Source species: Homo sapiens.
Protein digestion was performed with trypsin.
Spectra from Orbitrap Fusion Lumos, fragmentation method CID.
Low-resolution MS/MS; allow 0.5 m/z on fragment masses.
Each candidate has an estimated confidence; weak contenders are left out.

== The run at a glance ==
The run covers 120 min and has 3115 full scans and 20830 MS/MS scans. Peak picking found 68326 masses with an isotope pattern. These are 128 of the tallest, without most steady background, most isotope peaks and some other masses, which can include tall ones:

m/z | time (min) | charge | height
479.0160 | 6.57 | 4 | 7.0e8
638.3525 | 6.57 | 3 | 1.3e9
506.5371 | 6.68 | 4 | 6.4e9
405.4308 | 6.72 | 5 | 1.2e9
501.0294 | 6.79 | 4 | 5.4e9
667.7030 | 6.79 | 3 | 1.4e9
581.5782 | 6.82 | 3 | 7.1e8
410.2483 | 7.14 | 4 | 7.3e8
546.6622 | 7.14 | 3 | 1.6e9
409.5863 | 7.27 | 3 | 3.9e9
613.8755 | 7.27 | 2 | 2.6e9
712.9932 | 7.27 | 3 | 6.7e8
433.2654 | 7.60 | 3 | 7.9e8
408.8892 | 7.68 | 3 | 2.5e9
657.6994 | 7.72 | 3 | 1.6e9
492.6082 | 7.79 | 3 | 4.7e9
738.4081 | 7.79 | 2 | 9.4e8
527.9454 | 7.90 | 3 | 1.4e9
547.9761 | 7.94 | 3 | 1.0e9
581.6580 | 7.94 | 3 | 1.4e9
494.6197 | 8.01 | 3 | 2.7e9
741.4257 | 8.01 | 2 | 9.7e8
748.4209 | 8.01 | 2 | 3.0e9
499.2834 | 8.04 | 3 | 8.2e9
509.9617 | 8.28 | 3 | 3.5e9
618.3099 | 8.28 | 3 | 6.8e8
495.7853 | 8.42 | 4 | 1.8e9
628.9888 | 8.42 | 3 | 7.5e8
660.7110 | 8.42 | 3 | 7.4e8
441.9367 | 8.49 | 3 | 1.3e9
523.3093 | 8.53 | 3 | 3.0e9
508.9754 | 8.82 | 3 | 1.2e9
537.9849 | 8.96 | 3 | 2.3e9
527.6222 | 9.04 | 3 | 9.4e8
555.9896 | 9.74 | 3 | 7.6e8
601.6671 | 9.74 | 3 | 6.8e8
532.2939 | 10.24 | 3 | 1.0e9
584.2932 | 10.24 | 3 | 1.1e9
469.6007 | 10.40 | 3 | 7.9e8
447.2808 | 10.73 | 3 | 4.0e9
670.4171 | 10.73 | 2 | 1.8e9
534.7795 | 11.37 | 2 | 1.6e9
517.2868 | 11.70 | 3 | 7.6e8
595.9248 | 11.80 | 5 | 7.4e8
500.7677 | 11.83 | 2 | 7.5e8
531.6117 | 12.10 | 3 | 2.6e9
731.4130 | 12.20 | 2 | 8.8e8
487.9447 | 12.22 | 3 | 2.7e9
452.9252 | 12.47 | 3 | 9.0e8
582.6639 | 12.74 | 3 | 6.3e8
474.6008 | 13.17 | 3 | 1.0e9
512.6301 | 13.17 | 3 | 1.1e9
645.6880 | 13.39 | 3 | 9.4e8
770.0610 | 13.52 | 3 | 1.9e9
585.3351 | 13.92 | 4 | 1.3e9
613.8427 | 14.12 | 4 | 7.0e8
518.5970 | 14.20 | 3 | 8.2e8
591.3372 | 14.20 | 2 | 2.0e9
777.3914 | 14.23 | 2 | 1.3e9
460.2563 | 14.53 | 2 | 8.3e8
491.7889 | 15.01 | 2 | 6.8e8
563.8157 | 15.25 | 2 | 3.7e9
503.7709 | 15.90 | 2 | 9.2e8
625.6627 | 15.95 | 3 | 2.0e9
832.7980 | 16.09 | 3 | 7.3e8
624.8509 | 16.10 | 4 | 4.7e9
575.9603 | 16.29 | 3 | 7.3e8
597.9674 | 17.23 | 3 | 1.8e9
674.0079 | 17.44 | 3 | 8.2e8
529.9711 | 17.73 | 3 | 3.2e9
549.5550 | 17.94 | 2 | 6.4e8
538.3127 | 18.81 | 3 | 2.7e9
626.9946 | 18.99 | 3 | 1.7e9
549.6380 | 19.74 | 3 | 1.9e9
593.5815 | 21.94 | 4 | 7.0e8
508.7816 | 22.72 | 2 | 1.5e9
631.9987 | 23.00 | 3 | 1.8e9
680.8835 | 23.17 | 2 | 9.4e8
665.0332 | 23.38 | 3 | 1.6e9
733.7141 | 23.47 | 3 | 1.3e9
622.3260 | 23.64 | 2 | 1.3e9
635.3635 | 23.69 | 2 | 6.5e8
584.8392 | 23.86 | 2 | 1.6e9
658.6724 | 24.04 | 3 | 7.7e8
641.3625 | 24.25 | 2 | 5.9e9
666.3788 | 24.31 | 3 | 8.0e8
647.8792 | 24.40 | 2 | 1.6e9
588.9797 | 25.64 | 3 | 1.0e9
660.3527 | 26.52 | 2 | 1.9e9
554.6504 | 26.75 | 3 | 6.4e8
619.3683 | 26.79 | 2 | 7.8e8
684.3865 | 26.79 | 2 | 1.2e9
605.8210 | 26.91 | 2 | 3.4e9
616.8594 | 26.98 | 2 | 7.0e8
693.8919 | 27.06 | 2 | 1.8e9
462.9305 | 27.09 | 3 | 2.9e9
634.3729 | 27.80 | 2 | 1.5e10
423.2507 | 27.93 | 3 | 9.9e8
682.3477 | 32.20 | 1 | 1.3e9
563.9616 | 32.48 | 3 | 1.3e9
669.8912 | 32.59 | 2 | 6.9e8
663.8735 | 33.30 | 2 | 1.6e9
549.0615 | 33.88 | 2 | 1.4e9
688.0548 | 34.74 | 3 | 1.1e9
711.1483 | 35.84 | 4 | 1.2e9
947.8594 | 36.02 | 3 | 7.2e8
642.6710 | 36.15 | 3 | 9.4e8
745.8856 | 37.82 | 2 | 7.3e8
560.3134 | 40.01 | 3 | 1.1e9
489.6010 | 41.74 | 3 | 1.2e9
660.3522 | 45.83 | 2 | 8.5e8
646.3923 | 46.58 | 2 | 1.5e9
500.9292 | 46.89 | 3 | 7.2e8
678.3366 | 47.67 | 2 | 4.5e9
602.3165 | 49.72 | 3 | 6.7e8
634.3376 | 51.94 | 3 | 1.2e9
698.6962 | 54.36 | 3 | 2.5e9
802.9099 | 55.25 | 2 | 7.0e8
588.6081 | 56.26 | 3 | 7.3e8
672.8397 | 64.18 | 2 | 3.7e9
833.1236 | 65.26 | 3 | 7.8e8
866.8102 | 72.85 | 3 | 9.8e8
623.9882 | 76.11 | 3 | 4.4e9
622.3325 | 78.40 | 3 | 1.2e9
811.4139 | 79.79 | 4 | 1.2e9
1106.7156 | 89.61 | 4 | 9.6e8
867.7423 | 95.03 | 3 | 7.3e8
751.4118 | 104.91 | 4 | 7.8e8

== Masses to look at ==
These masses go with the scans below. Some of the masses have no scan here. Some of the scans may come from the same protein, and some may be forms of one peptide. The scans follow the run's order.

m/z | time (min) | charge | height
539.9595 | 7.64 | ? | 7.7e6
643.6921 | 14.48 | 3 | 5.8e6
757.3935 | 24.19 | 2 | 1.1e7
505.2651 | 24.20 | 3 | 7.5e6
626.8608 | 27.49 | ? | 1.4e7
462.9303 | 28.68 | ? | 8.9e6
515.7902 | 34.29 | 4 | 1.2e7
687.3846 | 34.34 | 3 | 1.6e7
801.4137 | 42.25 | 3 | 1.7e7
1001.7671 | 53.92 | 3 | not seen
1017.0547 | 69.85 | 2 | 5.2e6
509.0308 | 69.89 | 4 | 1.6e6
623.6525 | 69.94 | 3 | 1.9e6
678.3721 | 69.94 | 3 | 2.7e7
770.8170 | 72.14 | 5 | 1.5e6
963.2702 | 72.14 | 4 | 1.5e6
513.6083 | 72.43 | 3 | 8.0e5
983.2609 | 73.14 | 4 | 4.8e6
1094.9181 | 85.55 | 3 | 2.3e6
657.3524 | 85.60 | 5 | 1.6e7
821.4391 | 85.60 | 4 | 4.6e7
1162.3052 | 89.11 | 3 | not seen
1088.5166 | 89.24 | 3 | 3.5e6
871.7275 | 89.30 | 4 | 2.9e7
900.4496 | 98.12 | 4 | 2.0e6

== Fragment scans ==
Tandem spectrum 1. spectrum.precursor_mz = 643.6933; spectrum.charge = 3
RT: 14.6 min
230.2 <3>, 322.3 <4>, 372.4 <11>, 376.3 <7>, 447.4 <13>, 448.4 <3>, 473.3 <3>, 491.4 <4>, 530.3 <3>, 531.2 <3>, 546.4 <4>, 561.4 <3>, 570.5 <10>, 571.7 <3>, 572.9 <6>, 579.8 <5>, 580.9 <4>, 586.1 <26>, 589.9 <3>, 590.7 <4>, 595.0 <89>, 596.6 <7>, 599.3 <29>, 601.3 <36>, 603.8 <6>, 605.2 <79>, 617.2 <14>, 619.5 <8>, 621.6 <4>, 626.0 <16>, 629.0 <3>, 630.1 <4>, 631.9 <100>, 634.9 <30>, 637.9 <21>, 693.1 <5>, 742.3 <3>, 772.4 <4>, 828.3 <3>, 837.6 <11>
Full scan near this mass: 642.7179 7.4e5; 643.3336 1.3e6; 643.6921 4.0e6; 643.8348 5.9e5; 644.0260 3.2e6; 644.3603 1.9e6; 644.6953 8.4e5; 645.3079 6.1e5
Matches:
  [TMT6plex]-K[TMT6plex]SSGTGT[Phospho]EPVAK[TMT6plex] (prob. 0.35)
  [TMT6plex]-K[TMT6plex]SS[Phospho]GTGTEPVAK[TMT6plex] (prob. 0.25)
  [TMT6plex]-K[TMT6plex]S[Phospho]SGTGTEPVAK[TMT6plex] (prob. 0.15)
  [TMT6plex]-K[TMT6plex]SSGT[Phospho]GTEPVAK[TMT6plex] (prob. 0.15)
Protein: Aftiphilin (AFTPH, Q6ULP2)
Annotation, assuming the first:
230.2 <3> unknown, 322.3 <4> y4^2, 372.4 <11> b3-18^2, 376.3 <7> y1, 447.4 <13> y2, 448.4 <3> y2+i, 473.3 <3> unknown, 491.4 <4> unknown, 530.3 <3> b7-98^2, 531.2 <3> unknown, 546.4 <4> y3, 561.4 <3> unknown, 570.5 <10> b7-18^2, 571.7 <3> unknown, 572.9 <6> unknown, 579.8 <5> unknown, 580.9 <4> unknown, 586.1 <26> unknown, 589.9 <3> unknown, 590.7 <4> unknown, 595.0 <89> b8-98^2, 596.6 <7> unknown, 599.3 <29> unknown, 601.3 <36> unknown, 603.8 <6> unknown, 605.2 <79> unknown, 617.2 <14> unknown, 619.5 <8> y10-18^2, 621.6 <4> unknown, 626.0 <16> unknown, 629.0 <3> unknown, 630.1 <4> unknown, 631.9 <100> unknown, 634.9 <30> b8-18^2, 637.9 <21> precursor-18^3, 693.1 <5> b10-98^2, 742.3 <3> unknown, 772.4 <4> y5, 828.3 <3> unknown, 837.6 <11> unknown

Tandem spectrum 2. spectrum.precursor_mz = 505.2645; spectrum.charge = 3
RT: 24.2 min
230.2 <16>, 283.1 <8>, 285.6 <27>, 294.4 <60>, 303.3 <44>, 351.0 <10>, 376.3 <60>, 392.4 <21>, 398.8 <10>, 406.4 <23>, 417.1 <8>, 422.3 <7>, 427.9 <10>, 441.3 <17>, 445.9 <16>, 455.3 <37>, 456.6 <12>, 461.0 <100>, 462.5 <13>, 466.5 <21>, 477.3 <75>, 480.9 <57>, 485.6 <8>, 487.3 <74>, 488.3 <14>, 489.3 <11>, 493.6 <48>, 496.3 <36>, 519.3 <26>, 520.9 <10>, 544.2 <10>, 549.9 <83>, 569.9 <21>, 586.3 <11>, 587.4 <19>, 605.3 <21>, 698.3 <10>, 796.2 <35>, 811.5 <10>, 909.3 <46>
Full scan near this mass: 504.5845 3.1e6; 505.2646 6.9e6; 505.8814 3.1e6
Matches:
  [TMT6plex]-MNS[Phospho]PGLQTK[TMT6plex] (prob. 0.99)
Protein: Citron Rho-interacting kinase (CIT, O14578)
Annotation:
230.2 <16> unknown, 283.1 <8> unknown, 285.6 <27> unknown, 294.4 <60> unknown, 303.3 <44> y3^2, 351.0 <10> unknown, 376.3 <60> y1, 392.4 <21> unknown, 398.8 <10> b5^2, 406.4 <23> b6-98^2, 417.1 <8> unknown, 422.3 <7> unknown, 427.9 <10> y6-18^2, 441.3 <17> unknown, 445.9 <16> unknown, 455.3 <37> b6^2, 456.6 <12> unknown, 461.0 <100> unknown, 462.5 <13> unknown, 466.5 <21> unknown, 477.3 <75> y2, 480.9 <57> unknown, 485.6 <8> unknown, 487.3 <74> unknown, 488.3 <14> unknown, 489.3 <11> unknown, 493.6 <48> unknown, 496.3 <36> unknown, 519.3 <26> b7^2, 520.9 <10> unknown, 544.2 <10> b3-98, 549.9 <83> unknown, 569.9 <21> b8^2, 586.3 <11> unknown, 587.4 <19> y3-18, 605.3 <21> y3, 698.3 <10> b5-98, 796.2 <35> b5, 811.5 <10> b6-98, 909.3 <46> b6

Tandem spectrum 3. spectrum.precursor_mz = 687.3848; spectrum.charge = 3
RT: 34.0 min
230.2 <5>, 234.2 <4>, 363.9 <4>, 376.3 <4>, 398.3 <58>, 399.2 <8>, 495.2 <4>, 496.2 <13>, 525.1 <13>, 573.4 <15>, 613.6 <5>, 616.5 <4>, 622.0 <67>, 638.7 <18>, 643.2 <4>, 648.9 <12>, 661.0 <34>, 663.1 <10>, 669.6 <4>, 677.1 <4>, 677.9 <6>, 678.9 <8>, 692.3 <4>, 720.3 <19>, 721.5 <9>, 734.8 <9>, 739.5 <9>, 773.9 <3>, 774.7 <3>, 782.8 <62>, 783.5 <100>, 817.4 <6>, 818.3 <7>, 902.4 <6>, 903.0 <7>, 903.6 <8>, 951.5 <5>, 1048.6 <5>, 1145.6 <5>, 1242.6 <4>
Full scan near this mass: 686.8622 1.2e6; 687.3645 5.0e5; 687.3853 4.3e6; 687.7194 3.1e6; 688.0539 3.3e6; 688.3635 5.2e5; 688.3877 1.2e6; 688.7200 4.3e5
Matches:
  [TMT6plex]-VS[Phospho]PPQPPPPQPPRK[TMT6plex] (prob. 0.99)
Protein: Isoform 5 of Splicing factor 1 (SF1, Q15637-5)
Annotation:
230.2 <5> unknown, 234.2 <4> unknown, 363.9 <4> y4^2, 376.3 <4> y1, 398.3 <58> b2-98, 399.2 <8> b2-98+i, 495.2 <4> b3-98, 496.2 <13> b2, 525.1 <13> y7^2, 573.4 <15> y8^2, 613.6 <5> unknown, 616.5 <4> unknown, 622.0 <67> y9^2, 638.7 <18> unknown, 643.2 <4> unknown, 648.9 <12> unknown, 661.0 <34> unknown, 663.1 <10> unknown, 669.6 <4> unknown, 677.1 <4> unknown, 677.9 <6> unknown, 678.9 <8> unknown, 692.3 <4> unknown, 720.3 <19> b5-98, 721.5 <9> b5-98+i, 734.8 <9> y11^2, 739.5 <9> unknown, 773.9 <3> unknown, 774.7 <3> unknown, 782.8 <62> y12^2, 783.5 <100> unknown, 817.4 <6> unknown, 818.3 <7> b5, 902.4 <6> unknown, 903.0 <7> unknown, 903.6 <8> unknown, 951.5 <5> y6, 1048.6 <5> y7, 1145.6 <5> y8, 1242.6 <4> y9

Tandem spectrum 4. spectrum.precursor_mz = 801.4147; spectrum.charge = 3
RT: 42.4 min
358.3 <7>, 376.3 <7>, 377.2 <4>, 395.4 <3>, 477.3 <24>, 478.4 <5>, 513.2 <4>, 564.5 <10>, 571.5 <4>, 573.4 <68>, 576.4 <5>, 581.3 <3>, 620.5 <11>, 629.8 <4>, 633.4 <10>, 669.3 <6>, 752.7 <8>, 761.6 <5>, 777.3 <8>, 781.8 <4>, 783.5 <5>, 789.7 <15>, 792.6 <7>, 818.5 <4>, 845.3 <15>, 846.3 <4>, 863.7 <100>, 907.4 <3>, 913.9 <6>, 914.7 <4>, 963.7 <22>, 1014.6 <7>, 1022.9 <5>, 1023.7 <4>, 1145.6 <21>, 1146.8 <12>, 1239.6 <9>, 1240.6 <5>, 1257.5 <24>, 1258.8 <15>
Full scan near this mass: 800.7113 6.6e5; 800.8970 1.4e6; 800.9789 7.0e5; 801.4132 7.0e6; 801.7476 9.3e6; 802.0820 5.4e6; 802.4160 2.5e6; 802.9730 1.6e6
Matches:
  [TMT6plex]-QPGS[Phospho]PSPPSIPETGQGVTK[TMT6plex] (prob. 0.85)
  [TMT6plex]-QPGSPS[Phospho]PPSIPETGQGVTK[TMT6plex] (prob. 0.10)
Protein: Zinc finger protein 385A (ZNF385A, Q96PM9)
Annotation, assuming the first:
358.3 <7> unknown, 376.3 <7> y1, 377.2 <4> unknown, 395.4 <3> unknown, 477.3 <24> y2, 478.4 <5> y2+i, 513.2 <4> unknown, 564.5 <10> unknown, 571.5 <4> unknown, 573.4 <68> y9^2, 576.4 <5> y3, 581.3 <3> b4-98, 620.5 <11> b10-18^2, 629.8 <4> unknown, 633.4 <10> y4, 669.3 <6> unknown, 752.7 <8> unknown, 761.6 <5> unknown, 777.3 <8> unknown, 781.8 <4> unknown, 783.5 <5> unknown, 789.7 <15> unknown, 792.6 <7> unknown, 818.5 <4> y6, 845.3 <15> b6-18, 846.3 <4> unknown, 863.7 <100> unknown, 907.4 <3> unknown, 913.9 <6> b16^2, 914.7 <4> unknown, 963.7 <22> b17^2, 1014.6 <7> unknown, 1022.9 <5> y18^2, 1023.7 <4> unknown, 1145.6 <21> y9, 1146.8 <12> unknown, 1239.6 <9> b10-18, 1240.6 <5> b10-18+i, 1257.5 <24> b10, 1258.8 <15> unknown

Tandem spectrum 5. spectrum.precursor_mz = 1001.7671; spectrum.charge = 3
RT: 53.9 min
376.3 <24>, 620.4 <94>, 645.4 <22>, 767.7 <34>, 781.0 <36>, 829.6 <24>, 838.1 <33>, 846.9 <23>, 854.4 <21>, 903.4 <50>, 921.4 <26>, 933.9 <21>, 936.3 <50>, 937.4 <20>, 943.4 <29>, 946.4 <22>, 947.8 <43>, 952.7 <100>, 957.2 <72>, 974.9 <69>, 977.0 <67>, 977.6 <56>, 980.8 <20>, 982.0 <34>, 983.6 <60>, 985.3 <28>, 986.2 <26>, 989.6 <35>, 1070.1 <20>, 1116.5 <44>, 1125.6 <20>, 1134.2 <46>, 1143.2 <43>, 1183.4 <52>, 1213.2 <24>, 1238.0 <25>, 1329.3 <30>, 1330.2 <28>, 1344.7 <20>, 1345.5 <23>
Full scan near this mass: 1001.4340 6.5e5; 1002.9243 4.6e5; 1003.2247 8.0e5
Matches:
  [TMT6plex]-AVSGYQSHDDSS[Phospho]DNSEC[Carbamidomethyl]SFPFK[TMT6plex] via the M+1 peak (prob. 0.30)
  [TMT6plex]-AVSGYQSHDDS[Phospho]SDNSEC[Carbamidomethyl]SFPFK[TMT6plex] via the M+1 peak (prob. 0.20)
  [TMT6plex]-AVS[Phospho]GYQSHDDSSDNSEC[Carbamidomethyl]SFPFK[TMT6plex] via the M+1 peak (prob. 0.15)
  [TMT6plex]-AVSGYQS[Phospho]HDDSSDNSEC[Carbamidomethyl]SFPFK[TMT6plex] via the M+1 peak (prob. 0.15)
  other (prob. 0.20)
Protein: Zinc finger MYM-type protein 2 (ZMYM2, Q9UBW7), if the peptide is right
Annotation, assuming the first:
376.3 <24> y1, 620.4 <94> y3, 645.4 <22> b10^2, 767.7 <34> y4, 781.0 <36> b13-98^2, 829.6 <24> b13^2, 838.1 <33> b14-98^2, 846.9 <23> unknown, 854.4 <21> y5, 903.4 <50> unknown, 921.4 <26> b15-18^2, 933.9 <21> unknown, 936.3 <50> unknown, 937.4 <20> unknown, 943.4 <29> unknown, 946.4 <22> b16-98^2, 947.8 <43> unknown, 952.7 <100> unknown, 957.2 <72> unknown, 974.9 <69> unknown, 977.0 <67> unknown, 977.6 <56> unknown, 980.8 <20> unknown, 982.0 <34> unknown, 983.6 <60> unknown, 985.3 <28> unknown, 986.2 <26> unknown, 989.6 <35> unknown, 1070.1 <20> unknown, 1116.5 <44> unknown, 1125.6 <20> y7-18, 1134.2 <46> unknown, 1143.2 <43> b19-98^2, 1183.4 <52> unknown, 1213.2 <24> unknown, 1238.0 <25> unknown, 1329.3 <30> unknown, 1330.2 <28> unknown, 1344.7 <20> y9, 1345.5 <23> unknown

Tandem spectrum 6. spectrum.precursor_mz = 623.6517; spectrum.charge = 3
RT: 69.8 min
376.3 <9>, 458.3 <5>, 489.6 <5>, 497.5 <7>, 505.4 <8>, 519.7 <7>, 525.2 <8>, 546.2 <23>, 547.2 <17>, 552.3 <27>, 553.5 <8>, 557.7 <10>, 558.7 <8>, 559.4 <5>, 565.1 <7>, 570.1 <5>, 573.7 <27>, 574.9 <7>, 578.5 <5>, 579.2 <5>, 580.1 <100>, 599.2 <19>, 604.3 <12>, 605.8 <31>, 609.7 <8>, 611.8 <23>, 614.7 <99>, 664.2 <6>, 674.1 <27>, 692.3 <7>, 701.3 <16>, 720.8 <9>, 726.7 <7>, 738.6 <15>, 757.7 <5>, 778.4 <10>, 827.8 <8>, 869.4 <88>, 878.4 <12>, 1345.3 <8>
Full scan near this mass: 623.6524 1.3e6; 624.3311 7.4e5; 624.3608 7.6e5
Matches: unassigned

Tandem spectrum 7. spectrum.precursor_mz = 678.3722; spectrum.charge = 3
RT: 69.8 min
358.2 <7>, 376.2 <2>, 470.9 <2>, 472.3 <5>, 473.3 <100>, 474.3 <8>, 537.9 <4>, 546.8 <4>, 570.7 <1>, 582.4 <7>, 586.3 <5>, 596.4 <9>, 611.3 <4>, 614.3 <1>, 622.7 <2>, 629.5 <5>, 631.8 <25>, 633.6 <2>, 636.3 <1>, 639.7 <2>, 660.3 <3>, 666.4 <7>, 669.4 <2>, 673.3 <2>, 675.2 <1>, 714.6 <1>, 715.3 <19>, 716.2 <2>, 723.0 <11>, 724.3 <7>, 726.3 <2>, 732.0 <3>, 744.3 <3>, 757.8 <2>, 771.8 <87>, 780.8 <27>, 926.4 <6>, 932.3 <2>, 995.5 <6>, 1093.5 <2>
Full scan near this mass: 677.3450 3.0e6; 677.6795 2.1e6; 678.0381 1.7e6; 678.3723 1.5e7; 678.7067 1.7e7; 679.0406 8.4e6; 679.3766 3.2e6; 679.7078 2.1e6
Matches:
  [TMT6plex]-QPGVDSLS[Phospho]PVASLPK[TMT6plex] (prob. 0.85)
  [TMT6plex]-QPGVDS[Phospho]LSPVASLPK[TMT6plex] (prob. 0.15)
Protein: Zinc finger MYM-type protein 2 (ZMYM2, Q9UBW7)
Annotation, assuming the first:
358.2 <7> unknown, 376.2 <2> y1, 470.9 <2> unknown, 472.3 <5> unknown, 473.3 <100> y2, 474.3 <8> y2+i, 537.9 <4> unknown, 546.8 <4> b9-98^2, 570.7 <1> unknown, 582.4 <7> unknown, 586.3 <5> y3, 596.4 <9> b10-98^2, 611.3 <4> b4, 614.3 <1> unknown, 622.7 <2> unknown, 629.5 <5> unknown, 631.8 <25> b11-98^2, 633.6 <2> unknown, 636.3 <1> unknown, 639.7 <2> unknown, 660.3 <3> unknown, 666.4 <7> unknown, 669.4 <2> unknown, 673.3 <2> y4, 675.2 <1> unknown, 714.6 <1> unknown, 715.3 <19> b12-18^2, 716.2 <2> unknown, 723.0 <11> unknown, 724.3 <7> b12^2, 726.3 <2> b5, 732.0 <3> b13-98^2, 744.3 <3> y5, 757.8 <2> unknown, 771.8 <87> b13-18^2, 780.8 <27> unknown, 926.4 <6> b7, 932.3 <2> unknown, 995.5 <6> b8-98, 1093.5 <2> b8

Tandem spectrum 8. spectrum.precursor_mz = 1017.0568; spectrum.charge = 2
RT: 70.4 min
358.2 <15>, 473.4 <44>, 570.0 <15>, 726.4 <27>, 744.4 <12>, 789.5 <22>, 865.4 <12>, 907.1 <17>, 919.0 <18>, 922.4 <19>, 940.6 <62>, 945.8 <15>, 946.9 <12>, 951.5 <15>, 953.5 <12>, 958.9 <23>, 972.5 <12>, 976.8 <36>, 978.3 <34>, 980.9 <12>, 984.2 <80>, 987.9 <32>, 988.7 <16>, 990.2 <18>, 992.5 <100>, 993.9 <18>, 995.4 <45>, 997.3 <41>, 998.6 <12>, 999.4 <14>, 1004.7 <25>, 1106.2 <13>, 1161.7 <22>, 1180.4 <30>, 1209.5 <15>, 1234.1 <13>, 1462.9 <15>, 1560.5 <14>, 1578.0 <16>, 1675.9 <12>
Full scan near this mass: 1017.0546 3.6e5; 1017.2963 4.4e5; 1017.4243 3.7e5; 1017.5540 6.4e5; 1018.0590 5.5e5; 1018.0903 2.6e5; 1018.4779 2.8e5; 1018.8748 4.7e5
Same neutral mass as scan 7, at another charge. Shared peaks include that scan's b5, y2 and y5.
Matches:
  [TMT6plex]-QPGVDSLS[Phospho]PVASLPK[TMT6plex] (prob. 0.80)
  [TMT6plex]-QPGVDS[Phospho]LSPVASLPK[TMT6plex] (prob. 0.10)
Protein: Zinc finger MYM-type protein 2 (ZMYM2, Q9UBW7)
Annotation, assuming the first:
358.2 <15> b1, 473.4 <44> y2, 570.0 <15> unknown, 726.4 <27> b5, 744.4 <12> y5, 789.5 <22> y14-98^2, 865.4 <12> unknown, 907.1 <17> unknown, 919.0 <18> unknown, 922.4 <19> unknown, 940.6 <62> y7, 945.8 <15> unknown, 946.9 <12> unknown, 951.5 <15> unknown, 953.5 <12> unknown, 958.9 <23> unknown, 972.5 <12> unknown, 976.8 <36> unknown, 978.3 <34> unknown, 980.9 <12> unknown, 984.2 <80> unknown, 987.9 <32> unknown, 988.7 <16> unknown, 990.2 <18> unknown, 992.5 <100> unknown, 993.9 <18> unknown, 995.4 <45> b8-98, 997.3 <41> unknown, 998.6 <12> unknown, 999.4 <14> unknown, 1004.7 <25> unknown, 1106.2 <13> unknown, 1161.7 <22> unknown, 1180.4 <30> unknown, 1209.5 <15> y10-98, 1234.1 <13> unknown, 1462.9 <15> b13-98, 1560.5 <14> unknown, 1578.0 <16> y14-98, 1675.9 <12> y14

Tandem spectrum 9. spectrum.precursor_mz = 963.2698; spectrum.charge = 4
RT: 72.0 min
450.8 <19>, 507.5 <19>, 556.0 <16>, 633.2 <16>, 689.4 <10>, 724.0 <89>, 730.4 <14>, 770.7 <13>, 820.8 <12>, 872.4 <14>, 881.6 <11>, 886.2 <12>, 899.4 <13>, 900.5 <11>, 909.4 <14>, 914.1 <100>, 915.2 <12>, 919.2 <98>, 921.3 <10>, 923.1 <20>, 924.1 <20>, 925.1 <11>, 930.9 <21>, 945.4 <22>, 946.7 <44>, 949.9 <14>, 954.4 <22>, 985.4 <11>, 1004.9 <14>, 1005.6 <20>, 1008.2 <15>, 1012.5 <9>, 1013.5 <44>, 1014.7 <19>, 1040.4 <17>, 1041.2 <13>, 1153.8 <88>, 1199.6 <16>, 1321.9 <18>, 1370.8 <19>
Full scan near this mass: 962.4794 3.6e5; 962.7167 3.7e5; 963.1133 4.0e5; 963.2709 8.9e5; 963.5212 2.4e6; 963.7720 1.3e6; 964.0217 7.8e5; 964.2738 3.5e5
Matches:
  [TMT6plex]-SK[TMT6plex]PELPPGLS[Phospho]PEATAPVTPSRPEGGEPGLSK[TMT6plex] (prob. 0.98)
Protein: Partner of Y14 and mago (PYM1, Q9BRP8)
Annotation:
450.8 <19> b4^2, 507.5 <19> b5^2, 556.0 <16> b6^2, 633.2 <16> y4, 689.4 <10> b9^2, 724.0 <89> b10-98^2, 730.4 <14> y5, 770.7 <13> unknown, 820.8 <12> unknown, 872.4 <14> b13-98^2 or a4, 881.6 <11> unknown, 886.2 <12> b12^2, 899.4 <13> y7-17, 900.5 <11> unknown, 909.4 <14> unknown, 914.1 <100> y25^3 or y26-98^3, 915.2 <12> unknown, 919.2 <98> y16^2, 921.3 <10> unknown, 923.1 <20> b14-98^2, 924.1 <20> unknown, 925.1 <11> unknown, 930.9 <21> unknown, 945.4 <22> unknown, 946.7 <44> y26^3, 949.9 <14> unknown, 954.4 <22> y17^2, 985.4 <11> unknown, 1004.9 <14> y18^2, 1005.6 <20> unknown, 1008.2 <15> unknown, 1012.5 <9> unknown, 1013.5 <44> b5, 1014.7 <19> b5+i, 1040.4 <17> y19^2, 1041.2 <13> unknown, 1153.8 <88> y21^2, 1199.6 <16> y10, 1321.9 <18> y24^2 or y25-98^2, 1370.8 <19> y25^2

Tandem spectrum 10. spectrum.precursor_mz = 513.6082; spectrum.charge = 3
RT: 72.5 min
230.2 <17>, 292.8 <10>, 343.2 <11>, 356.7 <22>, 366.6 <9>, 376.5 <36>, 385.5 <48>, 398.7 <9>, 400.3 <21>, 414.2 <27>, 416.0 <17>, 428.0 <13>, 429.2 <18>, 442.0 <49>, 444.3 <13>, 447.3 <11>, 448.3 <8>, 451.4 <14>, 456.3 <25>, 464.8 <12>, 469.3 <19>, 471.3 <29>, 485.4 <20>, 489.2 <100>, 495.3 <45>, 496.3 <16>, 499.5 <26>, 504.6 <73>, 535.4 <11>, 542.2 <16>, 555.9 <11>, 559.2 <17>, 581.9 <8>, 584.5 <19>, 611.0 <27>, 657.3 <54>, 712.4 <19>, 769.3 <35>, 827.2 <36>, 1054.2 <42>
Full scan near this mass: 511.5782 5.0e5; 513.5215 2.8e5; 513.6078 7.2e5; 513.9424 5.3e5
Matches:
  [TMT6plex]-LQLQGLDLSS[Phospho]R (prob. 0.75)
  [TMT6plex]-LQLQGLDLS[Phospho]SR (prob. 0.25)
Protein: Centromere protein F (CENPF, P49454)
Annotation, assuming the first:
230.2 <17> unknown, 292.8 <10> unknown, 343.2 <11> b1, 356.7 <22> unknown, 366.6 <9> unknown, 376.5 <36> b5-18^2, 385.5 <48> b5^2 or y6^2, 398.7 <9> unknown, 400.3 <21> unknown, 414.2 <27> y7^2, 416.0 <17> unknown, 428.0 <13> unknown, 429.2 <18> y3, 442.0 <49> b6^2, 444.3 <13> y4-98, 447.3 <11> unknown, 448.3 <8> unknown, 451.4 <14> unknown, 456.3 <25> unknown, 464.8 <12> unknown, 469.3 <19> y8-18^2, 471.3 <29> b2, 485.4 <20> unknown, 489.2 <100> unknown, 495.3 <45> unknown, 496.3 <16> unknown, 499.5 <26> b7^2, 504.6 <73> unknown, 535.4 <11> unknown, 542.2 <16> y4, 555.9 <11> b8^2, 559.2 <17> y5-98, 581.9 <8> unknown, 584.5 <19> b3, 611.0 <27> unknown, 657.3 <54> y5, 712.4 <19> b4, 769.3 <35> b5, 827.2 <36> y7, 1054.2 <42> unknown

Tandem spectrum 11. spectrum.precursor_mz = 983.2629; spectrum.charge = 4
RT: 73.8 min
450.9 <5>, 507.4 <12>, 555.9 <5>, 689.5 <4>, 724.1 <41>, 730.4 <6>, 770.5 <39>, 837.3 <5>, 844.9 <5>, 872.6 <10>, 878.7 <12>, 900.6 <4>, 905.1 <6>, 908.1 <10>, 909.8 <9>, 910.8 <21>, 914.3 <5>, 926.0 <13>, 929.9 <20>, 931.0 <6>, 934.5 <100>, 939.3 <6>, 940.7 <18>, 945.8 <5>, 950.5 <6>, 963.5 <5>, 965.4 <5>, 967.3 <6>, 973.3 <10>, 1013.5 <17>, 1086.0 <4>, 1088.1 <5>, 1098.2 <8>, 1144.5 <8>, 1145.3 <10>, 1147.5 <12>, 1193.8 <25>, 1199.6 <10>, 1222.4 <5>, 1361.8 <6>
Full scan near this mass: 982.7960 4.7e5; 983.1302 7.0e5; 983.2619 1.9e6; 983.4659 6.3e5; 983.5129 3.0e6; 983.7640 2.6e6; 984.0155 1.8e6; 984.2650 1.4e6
Against scan 9, the neutral mass is about 79.97 Da heavier. Shared peaks include that scan's b4^2, b5, b5^2, b6^2, b9^2, y5 and y10. Shifted by that mass, divided by the ion's charge: that scan's y21^2 to 1193.8.
Matches:
  [TMT6plex]-SK[TMT6plex]PELPPGLS[Phospho]PEATAPVT[Phospho]PSRPEGGEPGLSK[TMT6plex] (prob. 0.80)
  [TMT6plex]-SK[TMT6plex]PELPPGLS[Phospho]PEAT[Phospho]APVTPSRPEGGEPGLSK[TMT6plex] (prob. 0.10)
Protein: Partner of Y14 and mago (PYM1, Q9BRP8)
Annotation, assuming the first:
450.9 <5> b4^2, 507.4 <12> b5^2, 555.9 <5> b6^2, 689.5 <4> b9^2, 724.1 <41> b10-98^2, 730.4 <6> y5, 770.5 <39> y13^2, 837.3 <5> b12-98^2, 844.9 <5> unknown, 872.6 <10> b13-98^2, 878.7 <12> b21-98^3, 900.6 <4> b4, 905.1 <6> unknown, 908.1 <10> unknown, 909.8 <9> unknown, 910.8 <21> y15^2 or b22-98^3, 914.3 <5> unknown, 926.0 <13> unknown, 929.9 <20> unknown, 931.0 <6> unknown, 934.5 <100> unknown, 939.3 <6> unknown, 940.7 <18> y26-98^3 or y25^3, 945.8 <5> y17-98^2, 950.5 <6> unknown, 963.5 <5> unknown, 965.4 <5> unknown, 967.3 <6> unknown, 973.3 <10> y8 or y26^3, 1013.5 <17> b5, 1086.0 <4> unknown, 1088.1 <5> unknown, 1098.2 <8> unknown, 1144.5 <8> y21-98^2, 1145.3 <10> y20^2, 1147.5 <12> b18-98^2, 1193.8 <25> y21^2, 1199.6 <10> y10, 1222.4 <5> unknown, 1361.8 <6> y25-98^2

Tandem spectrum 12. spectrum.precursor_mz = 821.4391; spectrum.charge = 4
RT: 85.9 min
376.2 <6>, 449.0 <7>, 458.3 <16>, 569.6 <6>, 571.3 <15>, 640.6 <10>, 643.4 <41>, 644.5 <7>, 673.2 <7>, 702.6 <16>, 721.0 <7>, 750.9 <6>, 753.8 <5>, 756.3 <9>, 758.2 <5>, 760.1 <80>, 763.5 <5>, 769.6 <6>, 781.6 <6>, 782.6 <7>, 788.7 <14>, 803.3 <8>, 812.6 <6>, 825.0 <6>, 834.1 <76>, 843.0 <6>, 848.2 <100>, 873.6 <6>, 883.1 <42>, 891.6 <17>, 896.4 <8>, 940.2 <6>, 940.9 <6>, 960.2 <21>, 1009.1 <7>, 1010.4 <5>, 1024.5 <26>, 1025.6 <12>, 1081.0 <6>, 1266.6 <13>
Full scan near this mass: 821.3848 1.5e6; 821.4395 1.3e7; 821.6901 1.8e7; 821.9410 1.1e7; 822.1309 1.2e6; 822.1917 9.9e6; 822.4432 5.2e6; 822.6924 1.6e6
Matches:
  [TMT6plex]-IDLPEVQIEHDPELEK[TMT6plex]ES[Phospho]PGLK[TMT6plex] (prob. 0.99)
Protein: Zinc finger protein 638 (ZNF638, Q14966)
Annotation:
376.2 <6> y1, 449.0 <7> unknown, 458.3 <16> b2, 569.6 <6> unknown, 571.3 <15> b3, 640.6 <10> unknown, 643.4 <41> y4, 644.5 <7> y4+i, 673.2 <7> unknown, 702.6 <16> b10^2, 721.0 <7> unknown, 750.9 <6> b11-18^2, 753.8 <5> unknown, 756.3 <9> unknown, 758.2 <5> unknown, 760.1 <80> b11^2, 763.5 <5> unknown, 769.6 <6> unknown, 781.6 <6> unknown, 782.6 <7> unknown, 788.7 <14> unknown, 803.3 <8> unknown, 812.6 <6> unknown, 825.0 <6> unknown, 834.1 <76> y11-98^2, 843.0 <6> unknown, 848.2 <100> b18-98^3, 873.6 <6> unknown, 883.1 <42> y11^2, 891.6 <17> y12-98^2, 896.4 <8> b6, 940.2 <6> unknown, 940.9 <6> y12^2, 960.2 <21> y13-98^2, 1009.1 <7> y13^2, 1010.4 <5> unknown, 1024.5 <26> b7, 1025.6 <12> b7+i, 1081.0 <6> y15-98^2, 1266.6 <13> b9

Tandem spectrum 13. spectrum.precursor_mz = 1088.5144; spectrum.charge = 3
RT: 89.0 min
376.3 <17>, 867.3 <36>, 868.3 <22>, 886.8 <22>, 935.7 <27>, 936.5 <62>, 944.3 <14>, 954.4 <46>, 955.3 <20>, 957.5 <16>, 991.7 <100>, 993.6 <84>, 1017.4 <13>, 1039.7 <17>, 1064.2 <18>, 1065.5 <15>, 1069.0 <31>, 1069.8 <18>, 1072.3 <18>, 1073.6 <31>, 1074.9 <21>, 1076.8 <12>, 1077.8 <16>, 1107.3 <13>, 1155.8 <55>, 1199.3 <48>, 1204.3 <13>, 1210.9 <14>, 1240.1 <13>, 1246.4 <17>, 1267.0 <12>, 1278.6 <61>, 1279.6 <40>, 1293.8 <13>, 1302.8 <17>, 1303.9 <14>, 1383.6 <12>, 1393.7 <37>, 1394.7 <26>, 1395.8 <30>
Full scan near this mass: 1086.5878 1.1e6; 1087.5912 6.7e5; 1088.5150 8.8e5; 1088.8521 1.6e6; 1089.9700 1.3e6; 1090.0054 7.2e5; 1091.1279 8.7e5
Matches:
  [TMT6plex]-FTNFQSPNIDPTEENDLDDSLS[Phospho]VK[TMT6plex] (prob. 0.45)
  [TMT6plex]-FTNFQSPNIDPTEENDLDDS[Phospho]LSVK[TMT6plex] (prob. 0.45)
Protein: Aftiphilin (AFTPH, Q6ULP2)
Annotation, assuming the first:
376.3 <17> y1, 867.3 <36> b5, 868.3 <22> b5+i, 886.8 <22> y14-98^2, 935.7 <27> y14^2, 936.5 <62> unknown, 944.3 <14> y15-98^2, 954.4 <46> b6, 955.3 <20> b6+i, 957.5 <16> y6, 991.7 <100> unknown, 993.6 <84> y15^2, 1017.4 <13> unknown, 1039.7 <17> b16^2, 1064.2 <18> unknown, 1065.5 <15> unknown, 1069.0 <31> unknown, 1069.8 <18> unknown, 1072.3 <18> y7, 1073.6 <31> unknown, 1074.9 <21> unknown, 1076.8 <12> unknown, 1077.8 <16> unknown, 1107.3 <13> y17^2, 1155.8 <55> y18^2, 1199.3 <48> y19^2, 1204.3 <13> unknown, 1210.9 <14> unknown, 1240.1 <13> unknown, 1246.4 <17> unknown, 1267.0 <12> unknown, 1278.6 <61> b9, 1279.6 <40> b9+i, 1293.8 <13> unknown, 1302.8 <17> unknown, 1303.9 <14> unknown, 1383.6 <12> unknown, 1393.7 <37> y22^2 or b10, 1394.7 <26> unknown, 1395.8 <30> unknown

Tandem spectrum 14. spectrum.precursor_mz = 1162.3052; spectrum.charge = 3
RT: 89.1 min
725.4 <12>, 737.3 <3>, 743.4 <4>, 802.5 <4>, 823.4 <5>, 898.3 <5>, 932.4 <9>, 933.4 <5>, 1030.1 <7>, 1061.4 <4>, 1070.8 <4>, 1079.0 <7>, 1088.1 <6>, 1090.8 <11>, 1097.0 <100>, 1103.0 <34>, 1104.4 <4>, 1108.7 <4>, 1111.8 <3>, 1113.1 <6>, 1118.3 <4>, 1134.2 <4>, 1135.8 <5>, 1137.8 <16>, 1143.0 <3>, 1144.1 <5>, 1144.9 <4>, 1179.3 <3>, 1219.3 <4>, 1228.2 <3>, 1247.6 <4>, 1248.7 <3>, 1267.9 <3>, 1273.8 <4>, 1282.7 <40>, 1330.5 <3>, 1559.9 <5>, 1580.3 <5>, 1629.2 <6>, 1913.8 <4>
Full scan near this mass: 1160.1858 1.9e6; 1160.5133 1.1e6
Matches:
  [TMT6plex]-SK[TMT6plex]S[Phospho]PPK[TMT6plex]VPIVIQDDS[Phospho]LPAGPPPQIR via the M+1 peak (prob. 0.40)
  [TMT6plex]-S[Phospho]K[TMT6plex]SPPK[TMT6plex]VPIVIQDDS[Phospho]LPAGPPPQIR via the M+1 peak (prob. 0.10)
  other (prob. 0.50)
Protein: SUZ RNA-binding domain-containing (SZRD1, Q7Z422), if the peptide is right
Annotation, assuming the first:
725.4 <12> b14-98^3, 737.3 <3> unknown, 743.4 <4> b3-98, 802.5 <4> b9-98^2, 823.4 <5> b3-18, 898.3 <5> unknown, 932.4 <9> y9, 933.4 <5> y9+i, 1030.1 <7> b13-98^2, 1061.4 <4> unknown, 1070.8 <4> unknown, 1079.0 <7> unknown, 1088.1 <6> b14-98^2, 1090.8 <11> unknown, 1097.0 <100> unknown, 1103.0 <34> unknown, 1104.4 <4> unknown, 1108.7 <4> unknown, 1111.8 <3> unknown, 1113.1 <6> unknown, 1118.3 <4> unknown, 1134.2 <4> unknown, 1135.8 <5> unknown, 1137.8 <16> unknown, 1143.0 <3> unknown, 1144.1 <5> unknown, 1144.9 <4> unknown, 1179.3 <3> unknown, 1219.3 <4> unknown, 1228.2 <3> b16-98^2, 1247.6 <4> unknown, 1248.7 <3> unknown, 1267.9 <3> unknown, 1273.8 <4> unknown, 1282.7 <40> unknown, 1330.5 <3> unknown, 1559.9 <5> unknown, 1580.3 <5> unknown, 1629.2 <6> unknown, 1913.8 <4> unknown

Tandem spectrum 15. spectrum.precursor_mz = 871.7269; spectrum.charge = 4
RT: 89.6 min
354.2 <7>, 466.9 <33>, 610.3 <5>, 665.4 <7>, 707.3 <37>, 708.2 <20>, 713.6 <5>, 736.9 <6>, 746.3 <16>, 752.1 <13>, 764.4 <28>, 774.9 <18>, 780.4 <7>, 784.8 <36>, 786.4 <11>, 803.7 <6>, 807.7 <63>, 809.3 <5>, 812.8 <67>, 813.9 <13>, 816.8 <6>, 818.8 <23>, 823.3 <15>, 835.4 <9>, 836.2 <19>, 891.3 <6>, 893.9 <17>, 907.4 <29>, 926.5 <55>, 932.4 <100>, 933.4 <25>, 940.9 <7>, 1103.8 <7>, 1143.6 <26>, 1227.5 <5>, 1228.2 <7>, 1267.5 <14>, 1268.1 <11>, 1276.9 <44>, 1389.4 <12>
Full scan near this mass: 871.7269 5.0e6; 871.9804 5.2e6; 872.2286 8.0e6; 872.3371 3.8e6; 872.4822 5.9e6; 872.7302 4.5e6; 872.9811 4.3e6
Matches:
  [TMT6plex]-S[Phospho]K[TMT6plex]S[Phospho]PPK[TMT6plex]VPIVIQDDSLPAGPPPQIR (prob. 0.90)
  [TMT6plex]-SK[TMT6plex]S[Phospho]PPK[TMT6plex]VPIVIQDDS[Phospho]LPAGPPPQIR (prob. 0.10)
Protein: SUZ RNA-binding domain-containing (SZRD1, Q7Z422)
Annotation, assuming the first:
354.2 <7> y6^2, 466.9 <33> y9^2, 610.3 <5> y5, 665.4 <7> unknown, 707.3 <37> y6, 708.2 <20> y6+i, 713.6 <5> unknown, 736.9 <6> unknown, 746.3 <16> y7-18 or y14^2, 752.1 <13> b14-98^3, 764.4 <28> y7, 774.9 <18> unknown, 780.4 <7> unknown, 784.8 <36> unknown, 786.4 <11> b7^2 or b8-98^2, 803.7 <6> unknown, 807.7 <63> unknown, 809.3 <5> unknown, 812.8 <67> unknown, 813.9 <13> unknown, 816.8 <6> unknown, 818.8 <23> b16-98^3, 823.3 <15> b3-98, 835.4 <9> y8, 836.2 <19> unknown, 891.3 <6> b9^2, 893.9 <17> b19-98^3, 907.4 <29> b18^3, 926.5 <55> b19^3 or b20-98^3, 932.4 <100> y9, 933.4 <25> y9+i, 940.9 <7> b10^2, 1103.8 <7> unknown, 1143.6 <26> unknown, 1227.5 <5> b16-98^2, 1228.2 <7> unknown, 1267.5 <14> unknown, 1268.1 <11> b16-17^2 or b16-18^2, 1276.9 <44> b16^2, 1389.4 <12> b19^2

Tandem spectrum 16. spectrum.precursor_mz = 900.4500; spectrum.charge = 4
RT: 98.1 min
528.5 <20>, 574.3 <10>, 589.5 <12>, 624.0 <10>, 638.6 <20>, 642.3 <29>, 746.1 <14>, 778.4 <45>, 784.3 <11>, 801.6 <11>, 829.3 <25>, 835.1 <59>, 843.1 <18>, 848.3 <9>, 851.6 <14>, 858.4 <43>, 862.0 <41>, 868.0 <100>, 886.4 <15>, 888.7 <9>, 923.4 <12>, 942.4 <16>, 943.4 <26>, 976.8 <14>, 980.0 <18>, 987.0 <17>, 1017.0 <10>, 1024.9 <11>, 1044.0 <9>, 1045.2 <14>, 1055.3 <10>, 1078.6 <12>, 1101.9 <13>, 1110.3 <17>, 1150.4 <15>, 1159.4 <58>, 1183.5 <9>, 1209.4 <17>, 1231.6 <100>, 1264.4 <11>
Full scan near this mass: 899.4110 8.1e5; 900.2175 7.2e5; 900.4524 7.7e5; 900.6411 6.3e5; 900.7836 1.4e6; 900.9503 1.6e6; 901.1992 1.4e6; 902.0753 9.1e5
Matches:
  [TMT6plex]-ASLLTGGLLQVDDDSSLS[Phospho]EIDEDEGRPTK[TMT6plex] (prob. 0.50)
  [TMT6plex]-ASLLTGGLLQVDDDSS[Phospho]LSEIDEDEGRPTK[TMT6plex] (prob. 0.20)
  [TMT6plex]-ASLLTGGLLQVDDDS[Phospho]SLSEIDEDEGRPTK[TMT6plex] (prob. 0.15)
  other (prob. 0.15)
Protein: Ankyrin repeat domain-containing protein 26 (ANKRD26, Q9UPS8)
Annotation, assuming the first:
528.5 <20> unknown, 574.3 <10> y3, 589.5 <12> unknown, 624.0 <10> unknown, 638.6 <20> y9^2, 642.3 <29> unknown, 746.1 <14> unknown, 778.4 <45> unknown, 784.3 <11> unknown, 801.6 <11> unknown, 829.3 <25> unknown, 835.1 <59> unknown, 843.1 <18> unknown, 848.3 <9> unknown, 851.6 <14> unknown, 858.4 <43> b15^2, 862.0 <41> unknown, 868.0 <100> unknown, 886.4 <15> unknown, 888.7 <9> unknown, 923.4 <12> unknown, 942.4 <16> b8, 943.4 <26> y23^3 or y14^2, 976.8 <14> unknown, 980.0 <18> unknown, 987.0 <17> y15^2, 1017.0 <10> unknown, 1024.9 <11> unknown, 1044.0 <9> y16^2, 1045.2 <14> unknown, 1055.3 <10> unknown, 1078.6 <12> unknown, 1101.9 <13> y17^2, 1110.3 <17> unknown, 1150.4 <15> unknown, 1159.4 <58> y18^2, 1183.5 <9> unknown, 1209.4 <17> unknown, 1231.6 <100> unknown, 1264.4 <11> unknown

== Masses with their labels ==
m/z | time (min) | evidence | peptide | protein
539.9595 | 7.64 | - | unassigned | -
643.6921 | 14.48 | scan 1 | [TMT6plex]-K[TMT6plex]SSGTGT[Phospho]EPVAK[TMT6plex] (site uncertain) | AFTPH
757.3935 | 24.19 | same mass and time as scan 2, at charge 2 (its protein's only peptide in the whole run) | [TMT6plex]-MNS[Phospho]PGLQTK[TMT6plex] | CIT (rests on one peptide)
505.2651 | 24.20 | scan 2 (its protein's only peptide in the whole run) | [TMT6plex]-MNS[Phospho]PGLQTK[TMT6plex] | CIT (rests on one peptide)
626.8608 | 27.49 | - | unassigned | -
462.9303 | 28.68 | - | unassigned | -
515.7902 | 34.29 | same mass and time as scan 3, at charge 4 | [TMT6plex]-VS[Phospho]PPQPPPPQPPRK[TMT6plex] | SF1
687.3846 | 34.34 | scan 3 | [TMT6plex]-VS[Phospho]PPQPPPPQPPRK[TMT6plex] | SF1
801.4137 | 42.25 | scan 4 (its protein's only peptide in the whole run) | [TMT6plex]-QPGS[Phospho]PSPPSIPETGQGVTK[TMT6plex] (site uncertain) | ZNF385A (rests on one peptide)
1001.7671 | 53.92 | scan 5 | [TMT6plex]-AVSGYQSHDDSS[Phospho]DNSEC[Carbamidomethyl]SFPFK[TMT6plex] via the M+1 peak (only a guess) | ZMYM2, if the peptide is right
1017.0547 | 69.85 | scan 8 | [TMT6plex]-QPGVDSLS[Phospho]PVASLPK[TMT6plex] (site uncertain) | ZMYM2
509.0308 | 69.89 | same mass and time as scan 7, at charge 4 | [TMT6plex]-QPGVDSLS[Phospho]PVASLPK[TMT6plex] (site uncertain) | ZMYM2
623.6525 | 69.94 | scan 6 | unassigned | -
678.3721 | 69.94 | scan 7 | [TMT6plex]-QPGVDSLS[Phospho]PVASLPK[TMT6plex] (site uncertain) | ZMYM2
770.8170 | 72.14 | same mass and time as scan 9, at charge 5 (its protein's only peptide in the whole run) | [TMT6plex]-SK[TMT6plex]PELPPGLS[Phospho]PEATAPVTPSRPEGGEPGLSK[TMT6plex] | PYM1 (rests on one peptide)
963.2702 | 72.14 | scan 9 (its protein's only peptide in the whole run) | [TMT6plex]-SK[TMT6plex]PELPPGLS[Phospho]PEATAPVTPSRPEGGEPGLSK[TMT6plex] | PYM1 (rests on one peptide)
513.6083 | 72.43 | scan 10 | [TMT6plex]-LQLQGLDLSS[Phospho]R (site uncertain) | CENPF
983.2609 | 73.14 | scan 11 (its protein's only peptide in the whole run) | [TMT6plex]-SK[TMT6plex]PELPPGLS[Phospho]PEATAPVT[Phospho]PSRPEGGEPGLSK[TMT6plex] (site uncertain) | PYM1 (rests on one peptide)
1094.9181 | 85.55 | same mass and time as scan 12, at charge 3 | [TMT6plex]-IDLPEVQIEHDPELEK[TMT6plex]ES[Phospho]PGLK[TMT6plex] | ZNF638
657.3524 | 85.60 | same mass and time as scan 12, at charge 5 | [TMT6plex]-IDLPEVQIEHDPELEK[TMT6plex]ES[Phospho]PGLK[TMT6plex] | ZNF638
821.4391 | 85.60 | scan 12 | [TMT6plex]-IDLPEVQIEHDPELEK[TMT6plex]ES[Phospho]PGLK[TMT6plex] | ZNF638
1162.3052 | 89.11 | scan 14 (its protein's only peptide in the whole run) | [TMT6plex]-SK[TMT6plex]S[Phospho]PPK[TMT6plex]VPIVIQDDS[Phospho]LPAGPPPQIR via the M+1 peak (only a guess) | SZRD1, if the peptide is right (rests on one peptide)
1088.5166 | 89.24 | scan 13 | [TMT6plex]-FTNFQSPNIDPTEENDLDDSLS[Phospho]VK[TMT6plex] (site uncertain) | AFTPH
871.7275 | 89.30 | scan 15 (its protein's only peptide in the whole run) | [TMT6plex]-S[Phospho]K[TMT6plex]S[Phospho]PPK[TMT6plex]VPIVIQDDSLPAGPPPQIR (site uncertain) | SZRD1 (rests on one peptide)
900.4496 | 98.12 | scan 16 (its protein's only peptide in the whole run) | [TMT6plex]-ASLLTGGLLQVDDDSSLS[Phospho]EIDEDEGRPTK[TMT6plex] (site uncertain) | ANKRD26 (rests on one peptide)

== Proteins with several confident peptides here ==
- Scans 1 and 13: 2 peptides of Aftiphilin (AFTPH, Q6ULP2). These scans cover residues 390-413 and 516-527 of its 936 residues.